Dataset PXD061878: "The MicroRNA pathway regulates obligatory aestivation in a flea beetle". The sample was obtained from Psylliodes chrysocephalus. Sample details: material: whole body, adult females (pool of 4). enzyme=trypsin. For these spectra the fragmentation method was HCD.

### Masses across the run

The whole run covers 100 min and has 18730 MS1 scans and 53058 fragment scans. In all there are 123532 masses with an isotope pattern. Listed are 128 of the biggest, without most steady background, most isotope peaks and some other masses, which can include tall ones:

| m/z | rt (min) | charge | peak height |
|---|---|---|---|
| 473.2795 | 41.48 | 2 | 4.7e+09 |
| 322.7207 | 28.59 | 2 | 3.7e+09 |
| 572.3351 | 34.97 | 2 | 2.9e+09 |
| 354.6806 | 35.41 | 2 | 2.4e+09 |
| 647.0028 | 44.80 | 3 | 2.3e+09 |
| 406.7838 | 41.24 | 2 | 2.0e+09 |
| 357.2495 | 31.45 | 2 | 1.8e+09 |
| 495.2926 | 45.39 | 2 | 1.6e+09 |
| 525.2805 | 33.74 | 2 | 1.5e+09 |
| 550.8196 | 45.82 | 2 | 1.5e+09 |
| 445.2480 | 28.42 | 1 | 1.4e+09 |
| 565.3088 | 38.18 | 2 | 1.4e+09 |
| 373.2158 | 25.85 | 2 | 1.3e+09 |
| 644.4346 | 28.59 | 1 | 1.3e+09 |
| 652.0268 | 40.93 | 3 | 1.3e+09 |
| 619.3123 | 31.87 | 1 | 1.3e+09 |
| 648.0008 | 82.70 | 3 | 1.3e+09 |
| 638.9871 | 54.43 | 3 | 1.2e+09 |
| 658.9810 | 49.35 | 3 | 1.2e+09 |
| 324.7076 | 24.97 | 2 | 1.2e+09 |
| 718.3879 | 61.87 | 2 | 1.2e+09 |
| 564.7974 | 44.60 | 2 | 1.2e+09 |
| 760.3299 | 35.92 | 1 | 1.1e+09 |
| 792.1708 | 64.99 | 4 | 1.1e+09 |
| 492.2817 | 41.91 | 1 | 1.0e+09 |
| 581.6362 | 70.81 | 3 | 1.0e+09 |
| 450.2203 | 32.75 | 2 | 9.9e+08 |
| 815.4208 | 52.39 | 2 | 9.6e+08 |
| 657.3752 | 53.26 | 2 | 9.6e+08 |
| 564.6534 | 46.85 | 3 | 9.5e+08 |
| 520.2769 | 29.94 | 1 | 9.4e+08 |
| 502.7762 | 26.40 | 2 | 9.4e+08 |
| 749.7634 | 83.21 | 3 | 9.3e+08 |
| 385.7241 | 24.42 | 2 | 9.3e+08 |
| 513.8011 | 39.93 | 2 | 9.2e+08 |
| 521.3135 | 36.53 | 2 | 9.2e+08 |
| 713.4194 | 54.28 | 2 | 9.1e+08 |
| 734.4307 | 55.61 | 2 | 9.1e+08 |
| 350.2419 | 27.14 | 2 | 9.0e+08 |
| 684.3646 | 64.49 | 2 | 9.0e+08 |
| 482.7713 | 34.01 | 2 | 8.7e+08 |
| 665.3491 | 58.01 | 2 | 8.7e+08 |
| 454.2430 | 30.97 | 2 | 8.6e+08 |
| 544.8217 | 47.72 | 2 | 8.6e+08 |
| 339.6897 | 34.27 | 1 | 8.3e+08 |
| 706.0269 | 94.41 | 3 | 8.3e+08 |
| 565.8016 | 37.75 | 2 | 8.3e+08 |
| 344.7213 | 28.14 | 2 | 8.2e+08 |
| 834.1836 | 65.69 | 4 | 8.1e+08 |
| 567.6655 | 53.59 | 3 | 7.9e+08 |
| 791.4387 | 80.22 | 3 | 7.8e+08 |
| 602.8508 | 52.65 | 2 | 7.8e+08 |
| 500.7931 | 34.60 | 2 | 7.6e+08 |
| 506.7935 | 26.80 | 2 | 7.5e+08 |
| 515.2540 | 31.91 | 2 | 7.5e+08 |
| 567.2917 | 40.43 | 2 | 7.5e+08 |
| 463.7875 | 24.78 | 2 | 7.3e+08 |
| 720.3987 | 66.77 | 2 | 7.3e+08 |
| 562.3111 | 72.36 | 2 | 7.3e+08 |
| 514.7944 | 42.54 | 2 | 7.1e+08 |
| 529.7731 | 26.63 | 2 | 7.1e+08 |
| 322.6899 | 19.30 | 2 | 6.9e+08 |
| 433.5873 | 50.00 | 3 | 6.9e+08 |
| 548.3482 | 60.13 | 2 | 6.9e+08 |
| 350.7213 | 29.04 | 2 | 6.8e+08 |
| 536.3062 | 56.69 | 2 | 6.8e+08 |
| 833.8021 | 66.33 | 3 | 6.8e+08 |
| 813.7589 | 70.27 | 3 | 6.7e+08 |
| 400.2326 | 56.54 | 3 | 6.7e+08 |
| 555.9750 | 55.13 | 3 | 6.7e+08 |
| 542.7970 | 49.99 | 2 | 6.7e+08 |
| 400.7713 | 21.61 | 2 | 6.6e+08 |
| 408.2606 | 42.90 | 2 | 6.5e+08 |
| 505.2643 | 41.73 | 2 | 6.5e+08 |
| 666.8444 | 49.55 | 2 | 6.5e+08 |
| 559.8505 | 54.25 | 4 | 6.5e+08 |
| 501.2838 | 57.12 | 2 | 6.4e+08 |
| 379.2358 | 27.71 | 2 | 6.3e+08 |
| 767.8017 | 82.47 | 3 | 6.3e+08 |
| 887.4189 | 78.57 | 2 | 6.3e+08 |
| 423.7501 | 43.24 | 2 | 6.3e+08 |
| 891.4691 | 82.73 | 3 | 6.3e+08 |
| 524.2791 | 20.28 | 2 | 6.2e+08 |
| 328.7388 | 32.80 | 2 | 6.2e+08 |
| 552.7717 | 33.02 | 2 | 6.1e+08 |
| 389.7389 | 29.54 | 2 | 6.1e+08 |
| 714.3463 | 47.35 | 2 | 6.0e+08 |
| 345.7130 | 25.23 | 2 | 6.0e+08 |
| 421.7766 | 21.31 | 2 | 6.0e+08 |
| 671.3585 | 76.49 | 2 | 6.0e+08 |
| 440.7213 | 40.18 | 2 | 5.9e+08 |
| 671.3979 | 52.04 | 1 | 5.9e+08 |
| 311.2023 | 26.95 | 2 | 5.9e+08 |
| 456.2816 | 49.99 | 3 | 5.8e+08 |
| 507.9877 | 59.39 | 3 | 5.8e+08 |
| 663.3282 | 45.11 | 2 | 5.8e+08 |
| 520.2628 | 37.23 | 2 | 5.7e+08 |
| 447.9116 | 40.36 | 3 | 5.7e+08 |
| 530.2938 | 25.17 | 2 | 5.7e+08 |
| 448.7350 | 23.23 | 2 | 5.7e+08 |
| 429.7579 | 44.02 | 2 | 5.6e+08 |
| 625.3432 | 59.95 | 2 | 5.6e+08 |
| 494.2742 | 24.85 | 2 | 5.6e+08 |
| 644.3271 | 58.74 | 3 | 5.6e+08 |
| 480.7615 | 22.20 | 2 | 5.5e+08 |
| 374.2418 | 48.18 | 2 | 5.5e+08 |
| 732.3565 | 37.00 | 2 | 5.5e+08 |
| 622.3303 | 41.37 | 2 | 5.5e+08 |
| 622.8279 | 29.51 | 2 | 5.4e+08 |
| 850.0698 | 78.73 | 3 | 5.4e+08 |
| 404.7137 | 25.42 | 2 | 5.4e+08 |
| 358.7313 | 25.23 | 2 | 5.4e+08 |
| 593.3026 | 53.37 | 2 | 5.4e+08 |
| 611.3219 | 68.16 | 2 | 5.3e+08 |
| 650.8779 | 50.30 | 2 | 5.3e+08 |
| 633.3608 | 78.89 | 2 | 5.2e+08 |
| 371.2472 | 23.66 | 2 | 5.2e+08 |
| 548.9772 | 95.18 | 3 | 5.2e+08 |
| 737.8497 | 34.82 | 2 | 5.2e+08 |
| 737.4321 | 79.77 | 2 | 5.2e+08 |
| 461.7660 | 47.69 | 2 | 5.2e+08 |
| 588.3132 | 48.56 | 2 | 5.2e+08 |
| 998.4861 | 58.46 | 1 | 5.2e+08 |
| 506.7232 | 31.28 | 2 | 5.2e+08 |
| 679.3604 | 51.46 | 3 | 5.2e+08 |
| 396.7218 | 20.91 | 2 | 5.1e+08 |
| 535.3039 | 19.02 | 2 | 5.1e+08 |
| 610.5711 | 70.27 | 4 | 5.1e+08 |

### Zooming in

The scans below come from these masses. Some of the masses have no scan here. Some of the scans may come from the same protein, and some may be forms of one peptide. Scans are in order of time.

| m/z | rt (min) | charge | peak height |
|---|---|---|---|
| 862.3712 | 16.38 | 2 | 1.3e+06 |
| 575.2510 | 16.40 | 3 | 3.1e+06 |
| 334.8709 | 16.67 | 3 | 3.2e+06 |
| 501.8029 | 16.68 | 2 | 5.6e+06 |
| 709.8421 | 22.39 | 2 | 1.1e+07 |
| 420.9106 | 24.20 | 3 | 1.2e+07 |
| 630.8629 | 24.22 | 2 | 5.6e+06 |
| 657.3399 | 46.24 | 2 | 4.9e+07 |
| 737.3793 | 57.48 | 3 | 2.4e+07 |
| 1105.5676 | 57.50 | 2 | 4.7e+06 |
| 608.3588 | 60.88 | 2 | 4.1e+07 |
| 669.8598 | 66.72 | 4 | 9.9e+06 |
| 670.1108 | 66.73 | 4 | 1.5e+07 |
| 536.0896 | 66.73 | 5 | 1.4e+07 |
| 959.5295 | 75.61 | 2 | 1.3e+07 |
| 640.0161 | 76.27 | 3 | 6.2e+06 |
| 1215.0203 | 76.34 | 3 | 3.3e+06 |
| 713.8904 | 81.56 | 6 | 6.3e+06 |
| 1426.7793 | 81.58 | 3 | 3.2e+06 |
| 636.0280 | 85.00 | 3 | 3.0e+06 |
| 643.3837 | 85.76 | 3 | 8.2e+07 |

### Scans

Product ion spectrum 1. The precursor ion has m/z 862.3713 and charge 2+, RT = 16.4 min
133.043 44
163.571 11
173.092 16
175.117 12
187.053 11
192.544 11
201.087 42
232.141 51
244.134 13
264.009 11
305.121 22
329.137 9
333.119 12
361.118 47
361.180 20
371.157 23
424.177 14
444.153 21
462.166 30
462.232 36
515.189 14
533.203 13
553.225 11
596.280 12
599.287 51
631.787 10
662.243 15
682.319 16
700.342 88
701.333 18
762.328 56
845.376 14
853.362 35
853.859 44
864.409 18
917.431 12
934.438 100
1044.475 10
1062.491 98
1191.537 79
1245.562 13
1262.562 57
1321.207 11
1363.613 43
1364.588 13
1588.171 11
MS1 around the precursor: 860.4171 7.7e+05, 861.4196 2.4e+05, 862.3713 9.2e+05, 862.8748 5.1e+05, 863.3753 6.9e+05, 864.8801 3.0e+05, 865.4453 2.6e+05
Fragment annotation:
m/z 175.12: y1 +R
m/z 232.14: y2 +G
m/z 361.18: y3 +E
m/z 462.23: y4 +T
m/z 599.29: y5 +H
m/z 700.34: y6 +T
m/z 934.44: y8 +AY
m/z 1062.49: y9 +Q
m/z 1191.54: y10 +E
m/z 596.28: y10(2+)
m/z 1262.56: y11 +A
m/z 631.79: y11(2+)
m/z 1363.61: y12 +T
m/z 682.32: y12(2+)
m/z 762.33: y13(2+) +C[Carbamidomethyl]
m/z 201.09: b2 +AE
m/z 361.12: b3 +C[Carbamidomethyl]
m/z 462.17: b4 +T
m/z 533.20: b5 +A
m/z 662.24: b6 +E
m/z 845.38: y7-18
m/z 1044.48: y9-18
m/z 1245.56: y11-17
m/z 444.15: b4-18
m/z 515.19: b5-18
m/z 173.09: a2
m/z 333.12: a3
m/z 853.36: parent-18(2+)
m/z 853.86: parent-17(2+)
m/z 133.04: imm. C(cam)
Suggested sequence: AEC[Carbamidomethyl]TAEQAYTHTEGR (confidence 99%)

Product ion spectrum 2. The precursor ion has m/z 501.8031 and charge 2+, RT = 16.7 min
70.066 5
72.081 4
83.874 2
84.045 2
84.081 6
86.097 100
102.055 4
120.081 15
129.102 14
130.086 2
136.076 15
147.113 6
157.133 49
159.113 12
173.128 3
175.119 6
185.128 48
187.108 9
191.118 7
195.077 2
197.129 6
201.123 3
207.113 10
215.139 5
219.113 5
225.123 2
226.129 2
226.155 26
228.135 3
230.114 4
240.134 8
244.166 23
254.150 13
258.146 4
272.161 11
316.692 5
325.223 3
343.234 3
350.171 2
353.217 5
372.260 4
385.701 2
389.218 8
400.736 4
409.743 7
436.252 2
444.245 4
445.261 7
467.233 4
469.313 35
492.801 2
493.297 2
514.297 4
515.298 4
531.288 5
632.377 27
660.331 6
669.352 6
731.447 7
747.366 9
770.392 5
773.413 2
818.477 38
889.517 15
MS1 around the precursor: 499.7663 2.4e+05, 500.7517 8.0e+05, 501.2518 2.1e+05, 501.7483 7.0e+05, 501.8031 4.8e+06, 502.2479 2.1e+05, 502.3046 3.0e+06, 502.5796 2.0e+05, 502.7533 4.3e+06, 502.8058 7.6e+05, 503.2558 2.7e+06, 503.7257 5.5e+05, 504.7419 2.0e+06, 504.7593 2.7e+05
Fragment annotation:
m/z 147.11: y1 +K
m/z 244.17: y2 +P
m/z 372.26: y3 +K
m/z 469.31: y4 +P
m/z 632.38: y5 +Y
m/z 316.69: y5(2+)
m/z 731.45: y6 +V
m/z 818.48: y7 +S
m/z 409.74: y7(2+)
m/z 889.52: y8 +A
m/z 445.26: y8(2+)
m/z 185.13: b2 +IA
m/z 272.16: b3 +S
m/z 129.10: y1-18
m/z 130.09: y1-17
m/z 226.16: y2-18
m/z 400.74: y7-18(2+)
m/z 436.25: y8-18(2+)
m/z 254.15: b3-18
m/z 353.22: b4-18
m/z 157.13: a2
m/z 492.80: parent-18(2+)
m/z 159.11: internal SV-28
m/z 187.11: internal SV
m/z 350.17: internal SVY
m/z 389.22: internal YPK
m/z 70.07: imm. P
m/z 72.08: imm. V
m/z 84.08: imm. K-17
m/z 86.10: imm. L/I
m/z 136.08: imm. Y
Suggested sequence: IASVYPKPK (confidence 99%)
Likely co-fragmented peptide: GSLSEVQER, charge 2, m/z 502.75; its peaks: y1 175.12, b3 258.15, y4 531.29, y5 660.33, y6 747.37

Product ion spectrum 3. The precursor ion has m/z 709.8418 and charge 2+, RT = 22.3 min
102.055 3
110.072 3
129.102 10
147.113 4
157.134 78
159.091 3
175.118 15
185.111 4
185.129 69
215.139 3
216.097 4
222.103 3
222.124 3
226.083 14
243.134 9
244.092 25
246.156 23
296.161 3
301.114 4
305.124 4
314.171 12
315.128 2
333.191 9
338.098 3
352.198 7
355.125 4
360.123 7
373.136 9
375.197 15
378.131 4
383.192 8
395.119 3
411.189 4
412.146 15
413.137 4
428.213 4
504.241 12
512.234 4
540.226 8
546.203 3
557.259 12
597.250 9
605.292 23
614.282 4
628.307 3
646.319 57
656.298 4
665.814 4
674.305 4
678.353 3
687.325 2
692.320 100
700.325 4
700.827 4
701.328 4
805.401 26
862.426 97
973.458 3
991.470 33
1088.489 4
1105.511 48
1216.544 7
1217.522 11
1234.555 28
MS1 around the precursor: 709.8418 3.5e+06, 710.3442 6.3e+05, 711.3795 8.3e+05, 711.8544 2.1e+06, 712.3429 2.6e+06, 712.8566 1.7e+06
Fragment annotation:
m/z 175.12: y1 +R
m/z 246.16: y2 +A
m/z 375.20: y3 +E
m/z 504.24: y4 +E
m/z 605.29: y5 +T
m/z 692.32: y6 +S
m/z 805.40: y7 +L
m/z 862.43: y8 +G
m/z 991.47: y9 +E
m/z 1105.51: y10 +N
m/z 1234.56: y11 +E
m/z 185.13: b2 +AL
m/z 314.17: b3 +E
m/z 428.21: b4 +N
m/z 557.26: b5 +E
m/z 614.28: b6 +G
m/z 674.31: y6-18
m/z 973.46: y9-18
m/z 1088.49: y10-17
m/z 1216.54: y11-18
m/z 1217.52: y11-17
m/z 665.81: y12-17(2+)
m/z 296.16: b3-18
m/z 411.19: b4-17
m/z 540.23: b5-17
m/z 597.25: b6-17
m/z 157.13: a2
m/z 701.33: parent-17(2+)
m/z 215.14: internal LE-28
m/z 216.10: internal EN-28
m/z 226.08: internal EN-18
m/z 243.13: internal LE
m/z 244.09: internal EN
m/z 301.11: internal NEG
m/z 355.13: internal ENE-18
m/z 373.14: internal ENE
m/z 102.06: imm. E
Suggested sequence: ALENEGLSTEEAR (confidence 99%)

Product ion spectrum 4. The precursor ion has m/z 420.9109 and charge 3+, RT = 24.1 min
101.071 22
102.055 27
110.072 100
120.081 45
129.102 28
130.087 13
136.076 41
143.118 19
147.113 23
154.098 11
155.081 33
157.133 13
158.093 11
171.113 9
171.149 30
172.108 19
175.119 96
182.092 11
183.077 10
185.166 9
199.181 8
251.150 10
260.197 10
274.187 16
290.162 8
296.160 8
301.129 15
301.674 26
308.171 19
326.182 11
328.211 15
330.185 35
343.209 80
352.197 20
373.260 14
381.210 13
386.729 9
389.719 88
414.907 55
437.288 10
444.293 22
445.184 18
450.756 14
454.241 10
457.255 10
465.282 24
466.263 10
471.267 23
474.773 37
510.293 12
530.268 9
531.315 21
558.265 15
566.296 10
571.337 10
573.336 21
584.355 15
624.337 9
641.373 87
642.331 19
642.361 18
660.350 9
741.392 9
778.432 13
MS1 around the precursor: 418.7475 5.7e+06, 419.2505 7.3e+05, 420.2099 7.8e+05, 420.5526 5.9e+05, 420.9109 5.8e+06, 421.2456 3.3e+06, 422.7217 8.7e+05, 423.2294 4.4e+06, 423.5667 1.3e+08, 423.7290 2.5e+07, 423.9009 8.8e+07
Fragment annotation:
m/z 175.12: y1 +R
m/z 343.21: y3 +PA
m/z 172.11: y3(2+)
m/z 471.27: y4 +Q
m/z 584.36: y5 +L
m/z 641.37: y6 +G
m/z 778.43: y7 +H
m/z 389.72: y7(2+)
m/z 474.77: y9(2+) +GI
m/z 531.32: y10(2+) +L
m/z 158.09: y1-17
m/z 326.18: y3-17
m/z 454.24: y4-17
m/z 381.21: y7-17(2+)
m/z 182.09: b2-18
m/z 183.08: b2-17
m/z 296.16: b3-17
m/z 352.20: b4-18
m/z 465.28: b5-18
m/z 466.26: b5-17
m/z 301.67: b6-18(2+)
m/z 660.35: b7-17
m/z 330.19: b7-18(2+)
m/z 386.73: b8-18(2+)
m/z 450.76: b9-18(2+)
m/z 101.07: a1
m/z 414.91: parent-18(3+)
m/z 143.12: internal LG-28
m/z 171.11: internal LG
m/z 251.15: internal IH
m/z 308.17: internal GIH
m/z 110.07: imm. H
Suggested sequence: QALGIHGLQPAR (confidence 99%)
Likely co-fragmented peptide: HYSGLEEAVVR, charge 3, m/z 420.55; its peaks: y2 274.19, b2 301.13, y4 444.29, b4 445.18, b5 558.27, y5 573.34

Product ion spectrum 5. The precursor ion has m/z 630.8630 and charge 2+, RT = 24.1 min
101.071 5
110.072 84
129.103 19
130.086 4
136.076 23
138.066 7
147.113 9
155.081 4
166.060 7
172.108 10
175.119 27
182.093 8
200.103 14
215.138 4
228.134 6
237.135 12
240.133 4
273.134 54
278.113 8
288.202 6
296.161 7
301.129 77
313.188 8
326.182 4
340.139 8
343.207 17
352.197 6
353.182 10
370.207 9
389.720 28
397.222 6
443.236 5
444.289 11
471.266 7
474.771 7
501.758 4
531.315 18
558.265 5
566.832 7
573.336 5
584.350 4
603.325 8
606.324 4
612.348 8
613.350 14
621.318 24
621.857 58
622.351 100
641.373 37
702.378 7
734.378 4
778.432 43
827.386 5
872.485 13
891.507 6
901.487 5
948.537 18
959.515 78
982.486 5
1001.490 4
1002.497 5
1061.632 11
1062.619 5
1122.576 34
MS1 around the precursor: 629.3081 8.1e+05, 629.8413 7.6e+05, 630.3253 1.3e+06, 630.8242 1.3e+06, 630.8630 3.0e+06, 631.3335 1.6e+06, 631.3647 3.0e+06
Same neutral mass as scan 4, in a different charge state and at about the same time. Shared peaks include scan 4's y3, y4, y5, y6, y7, y7(2+), y9(2+) and y10(2+).
Fragment annotation:
m/z 175.12: y1 +R
m/z 343.21: y3 +PA
m/z 471.27: y4 +Q
m/z 584.35: y5 +L
m/z 641.37: y6 +G
m/z 778.43: y7 +H
m/z 389.72: y7(2+)
m/z 891.51: y8 +I
m/z 948.54: y9 +G
m/z 474.77: y9(2+)
m/z 1061.63: y10 +L
m/z 531.32: y10(2+)
m/z 566.83: y11(2+) +A
m/z 200.10: b2 +QA
m/z 313.19: b3 +L
m/z 370.21: b4 +G
m/z 326.18: y3-17
m/z 182.09: b2-18
m/z 296.16: b3-17
m/z 352.20: b4-18
m/z 353.18: b4-17
m/z 603.33: b6-17
m/z 901.49: b9-17
m/z 101.07: a1
m/z 172.11: a2
m/z 621.86: parent-18(2+)
m/z 622.35: parent-17(2+)
m/z 110.07: imm. H
Suggested sequence: QALGIHGLQPAR (confidence 99%)
Likely co-fragmented peptide: HYSGLEEAVVR, charge 2, m/z 630.32; its peaks: b2 301.13, b5 558.27, y5 573.34, y6 702.38, y8 872.49, y9 959.52, y10 1122.58

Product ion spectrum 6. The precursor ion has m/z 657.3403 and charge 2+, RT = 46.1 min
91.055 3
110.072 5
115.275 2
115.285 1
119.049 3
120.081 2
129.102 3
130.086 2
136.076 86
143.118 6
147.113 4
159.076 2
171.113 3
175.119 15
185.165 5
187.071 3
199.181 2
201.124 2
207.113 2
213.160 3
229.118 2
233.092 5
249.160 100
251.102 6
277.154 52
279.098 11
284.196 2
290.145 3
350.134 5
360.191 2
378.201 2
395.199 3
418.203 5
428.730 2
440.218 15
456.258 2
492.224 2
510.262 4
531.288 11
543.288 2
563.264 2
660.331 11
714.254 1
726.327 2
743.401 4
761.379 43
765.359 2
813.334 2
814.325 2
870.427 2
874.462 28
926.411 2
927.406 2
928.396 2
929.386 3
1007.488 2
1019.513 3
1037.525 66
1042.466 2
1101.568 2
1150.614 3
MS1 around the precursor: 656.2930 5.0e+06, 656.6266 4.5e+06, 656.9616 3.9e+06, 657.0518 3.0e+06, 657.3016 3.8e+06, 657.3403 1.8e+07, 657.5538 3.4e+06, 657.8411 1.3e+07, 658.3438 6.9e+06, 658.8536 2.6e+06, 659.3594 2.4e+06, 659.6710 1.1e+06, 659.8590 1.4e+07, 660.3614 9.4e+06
Fragment annotation:
m/z 175.12: y1 +R
m/z 290.15: y2 +D
m/z 418.20: y3 +Q
m/z 531.29: y4 +L
m/z 660.33: y5 +E
m/z 761.38: y6 +T
m/z 874.46: y7 +L
m/z 1037.53: y8 +Y
m/z 1150.61: y9 +I
m/z 277.15: b2 +YI
m/z 440.22: b3 +Y
m/z 428.73: y7-18(2+)
m/z 1019.51: y8-18
m/z 510.26: y8-18(2+)
m/z 249.16: a2
m/z 360.19: internal YLT-18
m/z 378.20: internal YLT
m/z 136.08: imm. Y
Suggested sequence: YIYLTELQDR (confidence 99%)

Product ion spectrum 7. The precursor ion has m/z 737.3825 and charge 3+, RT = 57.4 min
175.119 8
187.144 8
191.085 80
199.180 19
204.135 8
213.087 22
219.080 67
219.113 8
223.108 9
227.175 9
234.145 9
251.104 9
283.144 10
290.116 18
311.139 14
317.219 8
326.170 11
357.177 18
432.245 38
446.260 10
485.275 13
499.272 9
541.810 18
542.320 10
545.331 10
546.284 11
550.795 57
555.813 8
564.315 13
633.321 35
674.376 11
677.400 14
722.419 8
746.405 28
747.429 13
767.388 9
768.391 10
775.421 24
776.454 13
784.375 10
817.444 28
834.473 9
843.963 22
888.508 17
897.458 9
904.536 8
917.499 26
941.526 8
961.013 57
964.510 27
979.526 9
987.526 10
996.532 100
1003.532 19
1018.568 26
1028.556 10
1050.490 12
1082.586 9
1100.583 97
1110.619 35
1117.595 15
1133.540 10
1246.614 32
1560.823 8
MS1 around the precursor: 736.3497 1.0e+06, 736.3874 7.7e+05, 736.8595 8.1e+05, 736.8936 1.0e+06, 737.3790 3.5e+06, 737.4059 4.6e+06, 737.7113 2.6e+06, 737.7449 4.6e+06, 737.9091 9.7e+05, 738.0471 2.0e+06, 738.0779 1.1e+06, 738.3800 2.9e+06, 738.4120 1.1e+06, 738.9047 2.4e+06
Fragment annotation:
m/z 234.15: y2 +SK
m/z 432.25: y4 +PT
m/z 546.28: y5 +N
m/z 633.32: y6 +S
m/z 746.41: y7 +L
m/z 817.44: y8 +A
m/z 964.51: y9 +F
m/z 722.42: y13(2+)
m/z 843.96: y15(2+) +NE
m/z 917.50: y16(2+) +F
m/z 961.01: y17(2+) +S
m/z 996.53: y18(2+) +A
m/z 219.08: b2 +SM
m/z 290.12: b3 +A
m/z 1133.54: b10
m/z 1246.61: b11 +I
m/z 987.53: y18-18(2+)
m/z 191.09: a2
m/z 199.18: internal II-28
m/z 219.11: internal FA
m/z 227.18: internal II
Suggested sequence: SMASFNERPIIFALSNPTSK (confidence 99%)

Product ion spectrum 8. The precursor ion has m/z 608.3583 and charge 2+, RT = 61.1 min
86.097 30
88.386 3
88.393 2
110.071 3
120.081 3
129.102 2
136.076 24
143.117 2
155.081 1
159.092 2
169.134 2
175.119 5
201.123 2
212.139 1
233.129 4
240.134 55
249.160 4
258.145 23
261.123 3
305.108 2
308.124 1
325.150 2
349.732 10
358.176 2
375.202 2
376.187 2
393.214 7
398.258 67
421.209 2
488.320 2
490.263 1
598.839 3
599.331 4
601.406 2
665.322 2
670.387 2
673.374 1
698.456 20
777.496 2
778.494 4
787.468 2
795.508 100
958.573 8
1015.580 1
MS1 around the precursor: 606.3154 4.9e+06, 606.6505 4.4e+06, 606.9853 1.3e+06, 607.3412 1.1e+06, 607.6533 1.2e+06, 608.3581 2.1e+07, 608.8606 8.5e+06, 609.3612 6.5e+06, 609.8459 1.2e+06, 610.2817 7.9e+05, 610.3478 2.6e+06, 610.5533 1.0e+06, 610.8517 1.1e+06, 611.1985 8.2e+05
Fragment annotation:
m/z 175.12: y1 +R
m/z 488.32: y4 +SLI
m/z 601.41: y5 +L
m/z 698.46: y6 +P
m/z 349.73: y6(2+)
m/z 795.51: y7 +P
m/z 398.26: y7(2+)
m/z 958.57: y8 +Y
m/z 258.15: b3 +GSL
m/z 421.21: b4 +Y
m/z 777.50: y7-18
m/z 240.13: b3-18
m/z 393.21: a4
m/z 201.12: internal SL
m/z 233.13: internal YP-28
m/z 261.12: internal YP
m/z 358.18: internal YPP
m/z 86.10: imm. L/I
m/z 136.08: imm. Y
Suggested sequence: GSLYPPLSLIR (confidence 99%)

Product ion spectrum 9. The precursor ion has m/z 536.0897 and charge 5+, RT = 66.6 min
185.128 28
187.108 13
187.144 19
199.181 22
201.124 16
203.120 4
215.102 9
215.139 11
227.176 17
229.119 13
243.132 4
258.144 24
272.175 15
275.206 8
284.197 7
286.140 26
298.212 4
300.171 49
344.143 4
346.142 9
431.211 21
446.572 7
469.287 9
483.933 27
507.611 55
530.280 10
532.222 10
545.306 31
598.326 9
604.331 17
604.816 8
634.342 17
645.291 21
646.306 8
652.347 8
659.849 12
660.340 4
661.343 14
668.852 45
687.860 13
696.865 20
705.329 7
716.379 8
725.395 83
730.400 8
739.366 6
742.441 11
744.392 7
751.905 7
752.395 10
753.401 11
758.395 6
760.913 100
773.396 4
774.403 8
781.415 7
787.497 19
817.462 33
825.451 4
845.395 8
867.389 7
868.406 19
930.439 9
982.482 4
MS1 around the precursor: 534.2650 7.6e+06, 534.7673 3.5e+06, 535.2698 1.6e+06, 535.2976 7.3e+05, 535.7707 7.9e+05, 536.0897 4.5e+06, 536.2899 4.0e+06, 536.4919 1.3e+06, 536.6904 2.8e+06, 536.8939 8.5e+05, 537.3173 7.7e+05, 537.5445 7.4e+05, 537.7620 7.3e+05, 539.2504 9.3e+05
Fragment annotation:
m/z 275.21: y2 +KK
m/z 469.29: y4 +GH
m/z 598.33: y5 +E
m/z 825.45: y8 +GGL
m/z 604.33: y11(2+) +RPE
m/z 668.85: y12(2+) +E
m/z 725.40: y13(2+) +L
m/z 483.93: y13(3+)
m/z 760.91: y14(2+) +A
m/z 507.61: y14(3+)
m/z 817.46: y15(2+) +L
m/z 545.31: y15(3+)
m/z 300.17: b2 +IW
m/z 431.21: b3 +M
m/z 530.28: b4 +V
m/z 758.40: b6 +DI
m/z 930.44: b8 +DG
m/z 659.85: y12-18(2+)
m/z 660.34: y12-17(2+)
m/z 751.91: y14-18(2+)
m/z 752.40: y14-17(2+)
m/z 272.18: a2
m/z 730.40: a6
m/z 185.13: internal LA
m/z 187.11: internal VD-28
m/z 199.18: internal LL-28
m/z 201.12: internal DI-28
m/z 215.10: internal VD
m/z 215.14: internal LE-28
m/z 227.18: internal LL
m/z 229.12: internal DI
m/z 243.13: internal LE
m/z 284.20: internal GLL
m/z 286.14: internal IDG
m/z 298.21: internal LLA
m/z 344.14: internal DID
m/z 346.14: internal MVD
m/z 532.22: internal WMVD
Suggested sequence: IWMVDIDGLLALERPEGGLEGHKK (confidence 99%)

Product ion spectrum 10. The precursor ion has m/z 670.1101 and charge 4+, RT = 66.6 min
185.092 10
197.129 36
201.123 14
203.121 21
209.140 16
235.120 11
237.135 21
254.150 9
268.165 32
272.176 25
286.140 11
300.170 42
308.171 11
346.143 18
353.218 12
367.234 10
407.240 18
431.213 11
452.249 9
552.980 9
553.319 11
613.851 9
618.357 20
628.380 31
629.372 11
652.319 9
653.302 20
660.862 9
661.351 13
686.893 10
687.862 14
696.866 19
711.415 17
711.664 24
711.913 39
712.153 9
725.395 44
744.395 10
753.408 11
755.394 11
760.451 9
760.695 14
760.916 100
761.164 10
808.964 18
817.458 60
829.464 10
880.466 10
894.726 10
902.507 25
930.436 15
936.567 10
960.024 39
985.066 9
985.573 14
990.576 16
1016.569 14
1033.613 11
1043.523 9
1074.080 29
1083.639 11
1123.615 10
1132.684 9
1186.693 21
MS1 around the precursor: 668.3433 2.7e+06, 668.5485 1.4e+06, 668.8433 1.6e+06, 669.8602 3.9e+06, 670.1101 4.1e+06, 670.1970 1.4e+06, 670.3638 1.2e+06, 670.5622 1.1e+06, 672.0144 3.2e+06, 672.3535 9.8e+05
Fragment annotation:
m/z 711.42: y6
m/z 725.40: y13(2+)
m/z 760.92: y14(2+) +A
m/z 817.46: y15(2+) +L
m/z 902.51: y17(2+) +GL
m/z 960.02: y18(2+) +D
m/z 1016.57: y19(2+) +I
m/z 1074.08: y20(2+) +D
m/z 1123.62: y21(2+) +V
m/z 300.17: b2 +IW
m/z 431.21: b3 +M
m/z 930.44: b8
m/z 1043.52: b9 +L
m/z 272.18: a2
m/z 286.14: internal IDG
m/z 346.14: internal MVD
Suggested sequence: IWMVDIDGLLALERPEGGLEGHKK with an M+1 precursor (confidence 90%)

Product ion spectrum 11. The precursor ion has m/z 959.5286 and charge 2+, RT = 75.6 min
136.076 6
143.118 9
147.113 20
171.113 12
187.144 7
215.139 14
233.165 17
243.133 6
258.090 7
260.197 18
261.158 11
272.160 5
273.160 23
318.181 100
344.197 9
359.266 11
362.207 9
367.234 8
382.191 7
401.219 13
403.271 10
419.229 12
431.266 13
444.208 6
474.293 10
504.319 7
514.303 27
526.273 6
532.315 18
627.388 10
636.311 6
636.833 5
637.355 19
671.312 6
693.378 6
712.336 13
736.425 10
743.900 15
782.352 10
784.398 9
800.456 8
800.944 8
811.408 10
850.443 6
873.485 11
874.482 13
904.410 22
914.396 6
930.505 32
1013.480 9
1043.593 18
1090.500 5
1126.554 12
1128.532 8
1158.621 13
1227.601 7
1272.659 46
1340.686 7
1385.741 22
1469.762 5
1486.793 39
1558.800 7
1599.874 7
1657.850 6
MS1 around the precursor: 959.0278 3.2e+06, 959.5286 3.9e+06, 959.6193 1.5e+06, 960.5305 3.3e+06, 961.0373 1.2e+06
Fragment annotation:
m/z 147.11: y1 +K
m/z 260.20: y2 +I
m/z 359.27: y3 +V
m/z 474.29: y4 +D
m/z 637.36: y5 +Y
m/z 736.43: y6 +V
m/z 873.49: y7 +H
m/z 930.51: y8 +G
m/z 1043.59: y9 +I
m/z 1158.62: y10 +D
m/z 1272.66: y11 +N
m/z 636.83: y11(2+)
m/z 1385.74: y12 +I
m/z 693.38: y12(2+)
m/z 1486.79: y13 +T
m/z 743.90: y13(2+)
m/z 1599.87: y14 +I
m/z 171.11: b2 +GL
m/z 318.18: b3 +F
m/z 431.27: b4 +I
m/z 532.32: b5 +T
m/z 1558.80: b14
m/z 1657.85: b15 +V
m/z 1469.76: y13-17
m/z 514.30: b5-18
m/z 627.39: b6-18
m/z 143.12: a2
m/z 403.27: a4
m/z 504.32: a5
m/z 187.14: internal IT-28
m/z 215.14: internal IT
m/z 233.17: internal LF-28
m/z 261.16: internal LF
m/z 344.20: internal FIT-18
m/z 362.21: internal FIT
m/z 444.21: internal TIND
m/z 136.08: imm. Y
m/z 874.48: y7 M+1
Suggested sequence: GLFITINDIGHVYDVIK with an M+1 precursor (confidence 99%)

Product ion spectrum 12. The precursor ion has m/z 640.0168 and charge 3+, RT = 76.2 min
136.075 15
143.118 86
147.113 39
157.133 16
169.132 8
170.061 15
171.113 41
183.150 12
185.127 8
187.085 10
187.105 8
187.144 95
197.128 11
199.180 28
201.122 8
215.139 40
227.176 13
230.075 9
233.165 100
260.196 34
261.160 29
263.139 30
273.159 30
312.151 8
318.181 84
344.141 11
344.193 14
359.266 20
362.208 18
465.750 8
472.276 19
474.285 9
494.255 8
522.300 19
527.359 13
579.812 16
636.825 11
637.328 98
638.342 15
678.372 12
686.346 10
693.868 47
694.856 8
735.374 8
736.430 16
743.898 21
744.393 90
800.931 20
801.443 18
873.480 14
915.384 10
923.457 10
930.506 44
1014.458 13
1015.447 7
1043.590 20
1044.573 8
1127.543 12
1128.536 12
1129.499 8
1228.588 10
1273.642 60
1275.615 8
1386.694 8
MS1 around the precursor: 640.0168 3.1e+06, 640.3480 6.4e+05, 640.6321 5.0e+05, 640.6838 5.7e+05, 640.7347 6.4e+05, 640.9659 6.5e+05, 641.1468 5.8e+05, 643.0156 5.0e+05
Fragment annotation:
m/z 147.11: y1 +K
m/z 260.20: y2 +I
m/z 359.27: y3 +V
m/z 736.43: y6 +VYD
m/z 873.48: y7 +H
m/z 930.51: y8 +G
m/z 465.75: y8(2+)
m/z 1043.59: y9 +I
m/z 522.30: y9(2+)
m/z 579.81: y10(2+) +D
m/z 1273.64: y11 +N[Deamidated]
m/z 637.33: y11(2+)
m/z 693.87: y12(2+) +I
m/z 744.39: y13(2+) +T
m/z 800.93: y14(2+) +I
m/z 171.11: b2 +GL
m/z 318.18: b3 +F
m/z 143.12: a2
m/z 187.14: internal IT-28
m/z 197.13: internal IT-18
m/z 215.14: internal IT
m/z 233.17: internal LF-28
m/z 261.16: internal LF
m/z 263.14: internal VY
m/z 362.21: internal FIT
m/z 136.08: imm. Y
Suggested sequence: GLFITIN[Deamidated]DIGHVYDVIK (confidence 99%)

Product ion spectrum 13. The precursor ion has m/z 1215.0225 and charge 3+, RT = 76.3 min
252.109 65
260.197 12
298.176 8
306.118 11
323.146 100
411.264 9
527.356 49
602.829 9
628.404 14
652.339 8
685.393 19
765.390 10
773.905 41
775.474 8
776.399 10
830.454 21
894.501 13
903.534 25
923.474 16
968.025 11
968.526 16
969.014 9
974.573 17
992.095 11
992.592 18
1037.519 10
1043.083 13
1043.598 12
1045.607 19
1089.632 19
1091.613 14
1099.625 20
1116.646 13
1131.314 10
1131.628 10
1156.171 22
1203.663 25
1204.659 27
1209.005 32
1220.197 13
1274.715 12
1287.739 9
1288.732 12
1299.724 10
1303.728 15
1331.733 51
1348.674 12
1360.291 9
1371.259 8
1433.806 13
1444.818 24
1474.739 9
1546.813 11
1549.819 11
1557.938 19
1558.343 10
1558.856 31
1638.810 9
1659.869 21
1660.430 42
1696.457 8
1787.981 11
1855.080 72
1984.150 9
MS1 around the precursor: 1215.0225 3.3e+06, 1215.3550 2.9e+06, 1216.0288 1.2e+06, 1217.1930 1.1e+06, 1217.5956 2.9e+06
Fragment annotation:
m/z 260.20: y2 +LK
m/z 527.36: y5 +PAV
m/z 628.40: y6 +T
m/z 775.47: y7 +F
m/z 903.53: y9 +GA
m/z 974.57: y10 +A
m/z 1045.61: y11 +A
m/z 1116.65: y12 +A
m/z 1203.66: y13 +S
m/z 1274.72: y14 +A
m/z 1331.73: y15 +G
m/z 1444.82: y16 +I
m/z 1855.08: y20
m/z 992.10: y21(2+) +K
m/z 1360.29: y28(2+)
m/z 1433.81: y29(2+) +F
m/z 1660.43: y33(2+)
m/z 252.11: b2 +NH
m/z 323.15: b3 +A
m/z 776.40: b7
m/z 923.47: b8 +F
m/z 1204.66: b11 +PAI
m/z 602.83: b11(2+)
m/z 1303.73: b12 +V
m/z 1546.81: b14 +NE
m/z 773.91: b14(2+)
m/z 1659.87: b15 +I
m/z 830.45: b15(2+)
m/z 1787.98: b16 +K
m/z 894.50: b16(2+)
m/z 1043.08: b19(2+) +PSI
m/z 1099.63: b20(2+) +L
m/z 1156.17: b21(2+) +I
m/z 1220.20: b23(2+) +GA
m/z 1558.34: b31(2+)
m/z 306.12: b3-17
m/z 765.39: b14-17(2+)
m/z 1549.82: b31-17(2+)
m/z 1209.01: parent-17(3+)
m/z 298.18: internal PSI
m/z 411.26: internal PSIL
m/z 992.59: y21(2+) M+1
m/z 1558.86: b31(2+) M+1
Suggested sequence: NHAPIKDFPAIVNEIKPSILIGASAAAGAFTPAVLK with an M+1 precursor (confidence 99%)

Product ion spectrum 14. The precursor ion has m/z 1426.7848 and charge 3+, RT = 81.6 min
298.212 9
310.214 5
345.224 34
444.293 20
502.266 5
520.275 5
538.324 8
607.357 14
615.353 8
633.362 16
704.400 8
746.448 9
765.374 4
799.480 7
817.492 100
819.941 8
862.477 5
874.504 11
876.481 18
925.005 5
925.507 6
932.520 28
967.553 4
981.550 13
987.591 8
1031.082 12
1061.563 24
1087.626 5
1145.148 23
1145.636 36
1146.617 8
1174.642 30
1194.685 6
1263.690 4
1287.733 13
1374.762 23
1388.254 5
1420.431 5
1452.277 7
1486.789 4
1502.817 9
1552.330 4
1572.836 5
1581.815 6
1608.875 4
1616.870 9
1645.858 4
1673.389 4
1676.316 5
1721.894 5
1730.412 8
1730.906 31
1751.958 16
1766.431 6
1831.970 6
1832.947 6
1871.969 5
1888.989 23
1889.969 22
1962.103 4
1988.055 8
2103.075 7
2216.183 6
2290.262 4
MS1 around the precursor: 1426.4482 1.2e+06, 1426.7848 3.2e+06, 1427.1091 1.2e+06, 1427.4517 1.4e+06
Fragment annotation:
m/z 345.22: y3 +GLR
m/z 444.29: y4 +V
m/z 607.36: y5 +Y
m/z 932.52: y8 +DPL
m/z 1061.56: y9 +E
m/z 1174.64: y10 +L
m/z 1287.73: y11 +L
m/z 1374.76: y12 +S
m/z 1502.82: y13 +Q
m/z 1616.87: y14 +N
m/z 1832.95: y16 +TN[Deamidated]
m/z 1889.97: y17 +G
m/z 1263.69: y23(2+)
m/z 1581.82: y28(2+)
m/z 1645.86: y29(2+) +K
m/z 1766.43: y32(2+) +AGI
m/z 298.21: b3 +LAL
m/z 633.36: b6 +YTA
m/z 746.45: b7 +L
m/z 817.49: b8 +A
m/z 874.50: b9 +G
m/z 987.59: b10 +I
m/z 819.94: b15(2+)
m/z 1751.96: b16 +L
m/z 876.48: b16(2+)
m/z 925.01: b17(2+) +P
m/z 1962.10: b18 +I
m/z 981.55: b18(2+)
m/z 1031.08: b19(2+) +V
m/z 1087.63: b20(2+) +L
m/z 1145.15: b21(2+) +D
m/z 1194.69: b22(2+) +V
m/z 1388.25: b26(2+)
m/z 1452.28: b27(2+) +Q
m/z 1552.33: b29(2+) +SL
m/z 1608.88: b30(2+) +L
m/z 1673.39: b31(2+) +E
m/z 1730.91: b32(2+) +D
m/z 1871.97: y17-18
m/z 615.35: b6-18
m/z 799.48: b8-18
m/z 1831.97: b17-17
m/z 1486.79: b28-18(2+)
m/z 1721.89: b32-18(2+)
m/z 1420.43: parent-18(3+)
m/z 310.21: internal PIV
m/z 538.32: internal PIVLD
m/z 925.51: b17(2+) M+1
Suggested sequence: LALYTALAGIKPHEC[Carbamidomethyl]LPIVLDVGTN[Deamidated]NQSLLEDPLYVGLR with an M+1 precursor (confidence 80%); else LALYTALAGIKPHEC[Carbamidomethyl]LPIVLDVGTNN[Deamidated]QSLLEDPLYVGLR with an M+1 precursor (confidence 10%)

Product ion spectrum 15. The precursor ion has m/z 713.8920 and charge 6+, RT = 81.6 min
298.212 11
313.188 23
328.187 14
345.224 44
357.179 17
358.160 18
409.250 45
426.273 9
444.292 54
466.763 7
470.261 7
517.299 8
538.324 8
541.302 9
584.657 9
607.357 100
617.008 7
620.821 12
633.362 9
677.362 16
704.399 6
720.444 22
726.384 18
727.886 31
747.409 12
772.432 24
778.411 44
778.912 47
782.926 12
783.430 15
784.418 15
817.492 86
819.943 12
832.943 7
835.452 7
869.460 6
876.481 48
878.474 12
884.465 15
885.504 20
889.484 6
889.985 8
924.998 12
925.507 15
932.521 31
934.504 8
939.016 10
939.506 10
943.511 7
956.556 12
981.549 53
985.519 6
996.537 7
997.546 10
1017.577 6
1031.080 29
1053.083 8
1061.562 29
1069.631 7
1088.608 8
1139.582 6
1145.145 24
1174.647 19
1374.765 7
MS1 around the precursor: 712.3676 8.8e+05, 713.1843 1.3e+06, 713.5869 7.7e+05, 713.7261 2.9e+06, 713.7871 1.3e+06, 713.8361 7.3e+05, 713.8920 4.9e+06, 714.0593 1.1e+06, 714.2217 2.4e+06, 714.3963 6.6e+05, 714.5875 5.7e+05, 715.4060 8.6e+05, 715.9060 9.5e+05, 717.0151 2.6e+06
Fragment annotation:
m/z 345.22: y3 +GLR
m/z 444.29: y4 +V
m/z 607.36: y5 +Y
m/z 720.44: y6 +L
m/z 409.25: y7(2+) +P
m/z 932.52: y8 +D
m/z 466.76: y8(2+)
m/z 1061.56: y9 +E
m/z 1174.65: y10 +L
m/z 1374.77: y12 +SL
m/z 298.21: b3 +LAL
m/z 633.36: b6 +YTA
m/z 817.49: b8 +LA
m/z 819.94: b15(2+)
m/z 876.48: b16(2+) +L
m/z 584.66: b16(3+)
m/z 925.00: b17(2+) +P
m/z 617.01: b17(3+)
m/z 981.55: b18(2+) +I
m/z 1031.08: b19(2+) +V
m/z 1145.15: b21(2+) +LD
m/z 925.51: b26(3+)
m/z 985.52: y18-18(2+)
m/z 313.19: internal ALAG
m/z 328.19: internal VLD
m/z 358.16: internal LED
m/z 538.32: internal PIVLD
Suggested sequence: LALYTALAGIKPHEC[Carbamidomethyl]LPIVLDVGTNNQSLLEDPLYVGLR with an M+2 precursor (confidence 90%)

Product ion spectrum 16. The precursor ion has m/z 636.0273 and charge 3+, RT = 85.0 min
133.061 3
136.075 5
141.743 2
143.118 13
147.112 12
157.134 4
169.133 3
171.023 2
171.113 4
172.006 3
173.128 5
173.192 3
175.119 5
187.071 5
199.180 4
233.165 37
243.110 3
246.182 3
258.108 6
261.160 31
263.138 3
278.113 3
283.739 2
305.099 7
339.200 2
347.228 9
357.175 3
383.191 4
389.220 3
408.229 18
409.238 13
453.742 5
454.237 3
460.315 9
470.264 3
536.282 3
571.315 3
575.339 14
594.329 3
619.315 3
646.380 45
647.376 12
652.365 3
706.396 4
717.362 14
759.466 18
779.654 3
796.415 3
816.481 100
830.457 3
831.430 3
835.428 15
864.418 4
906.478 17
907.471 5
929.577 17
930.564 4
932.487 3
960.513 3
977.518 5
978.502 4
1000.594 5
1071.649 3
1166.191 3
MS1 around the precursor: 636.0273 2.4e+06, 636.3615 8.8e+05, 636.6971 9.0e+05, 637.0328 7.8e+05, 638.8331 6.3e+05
Fragment annotation:
m/z 147.11: y1 +K
m/z 246.18: y2 +V
m/z 347.23: y3 +T
m/z 460.32: y4 +L
m/z 575.34: y5 +D
m/z 646.38: y6 +A
m/z 759.47: y7 +I
m/z 816.48: y8 +G
m/z 929.58: y9 +I
m/z 1000.59: y10 +A
m/z 1071.65: y11 +A
m/z 261.16: b2 +FL
m/z 408.23: b3 +F
m/z 706.40: b7
m/z 835.43: b8 +E
m/z 906.48: b9 +A
m/z 977.52: b10 +A
m/z 233.17: a2
m/z 143.12: internal LG-28
m/z 171.11: internal LG
m/z 187.07: internal GE
m/z 258.11: internal AGE
m/z 389.22: internal FLGA
Suggested sequence: FLFLGAGEAAIGIADLTVK (confidence 99%)

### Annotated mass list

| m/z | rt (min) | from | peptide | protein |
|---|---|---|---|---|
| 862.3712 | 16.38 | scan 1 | AEC[Carbamidomethyl]TAEQAYTHTEGR | Malic enzyme (A0A9P0CCI7) |
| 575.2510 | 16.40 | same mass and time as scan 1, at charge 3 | AEC[Carbamidomethyl]TAEQAYTHTEGR | Malic enzyme (A0A9P0CCI7) |
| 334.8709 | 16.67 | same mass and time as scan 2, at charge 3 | IASVYPKPK | Malic enzyme (A0A9P0CCI7) |
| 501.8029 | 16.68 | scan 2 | IASVYPKPK | Malic enzyme (A0A9P0CCI7) |
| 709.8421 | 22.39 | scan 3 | ALENEGLSTEEAR | Malic enzyme (A0A9P0CCI7) |
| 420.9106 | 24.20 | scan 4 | QALGIHGLQPAR | Malic enzyme (A0A9P0CCI7) |
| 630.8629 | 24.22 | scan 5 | QALGIHGLQPAR | Malic enzyme (A0A9P0CCI7) |
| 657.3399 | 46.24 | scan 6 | YIYLTELQDR | Malic enzyme (A0A9P0CCI7) |
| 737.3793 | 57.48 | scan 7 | SMASFNERPIIFALSNPTSK | Malic enzyme (A0A9P0CCI7) |
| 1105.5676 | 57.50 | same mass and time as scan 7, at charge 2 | SMASFNERPIIFALSNPTSK | Malic enzyme (A0A9P0CCI7) |
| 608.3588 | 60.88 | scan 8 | GSLYPPLSLIR | Malic enzyme (A0A9P0CCI7) |
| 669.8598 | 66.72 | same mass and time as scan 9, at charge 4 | IWMVDIDGLLALERPEGGLEGHKK | Malic enzyme (A0A9P0CCI7) |
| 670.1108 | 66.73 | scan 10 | IWMVDIDGLLALERPEGGLEGHKK with an M+1 precursor | Malic enzyme (A0A9P0CCI7) |
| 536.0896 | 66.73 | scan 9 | IWMVDIDGLLALERPEGGLEGHKK | Malic enzyme (A0A9P0CCI7) |
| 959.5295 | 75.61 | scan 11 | GLFITINDIGHVYDVIK with an M+1 precursor | Malic enzyme (A0A9P0CCI7) |
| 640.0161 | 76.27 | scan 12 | GLFITIN[Deamidated]DIGHVYDVIK | Malic enzyme (A0A9P0CCI7) |
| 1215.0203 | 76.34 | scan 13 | NHAPIKDFPAIVNEIKPSILIGASAAAGAFTPAVLK with an M+1 precursor | Malic enzyme (A0A9P0CCI7) |
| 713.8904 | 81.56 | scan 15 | LALYTALAGIKPHEC[Carbamidomethyl]LPIVLDVGTNNQSLLEDPLYVGLR with an M+2 precursor | Malic enzyme (A0A9P0CCI7) |
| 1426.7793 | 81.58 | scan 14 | LALYTALAGIKPHEC[Carbamidomethyl]LPIVLDVGTN[Deamidated]NQSLLEDPLYVGLR with an M+1 precursor (uncertain) | Malic enzyme (A0A9P0CCI7) |
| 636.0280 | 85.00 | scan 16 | FLFLGAGEAAIGIADLTVK | Malic enzyme (A0A9P0CCI7) |
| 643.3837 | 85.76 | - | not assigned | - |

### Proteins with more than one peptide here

- Scans 1, 2, 3, 4, 5, 6, 7, 8, 9, 10, 11, 12, 13, 14, 15 and 16: 12 peptides of Malic enzyme (PSYICH_LOCUS2611, A0A9P0CCI7). These scans cover residues 71-82, 107-116, 157-173, 209-247, 332-363, 366-389, 394-464, 533-543 and 562-570 of its 613 residues.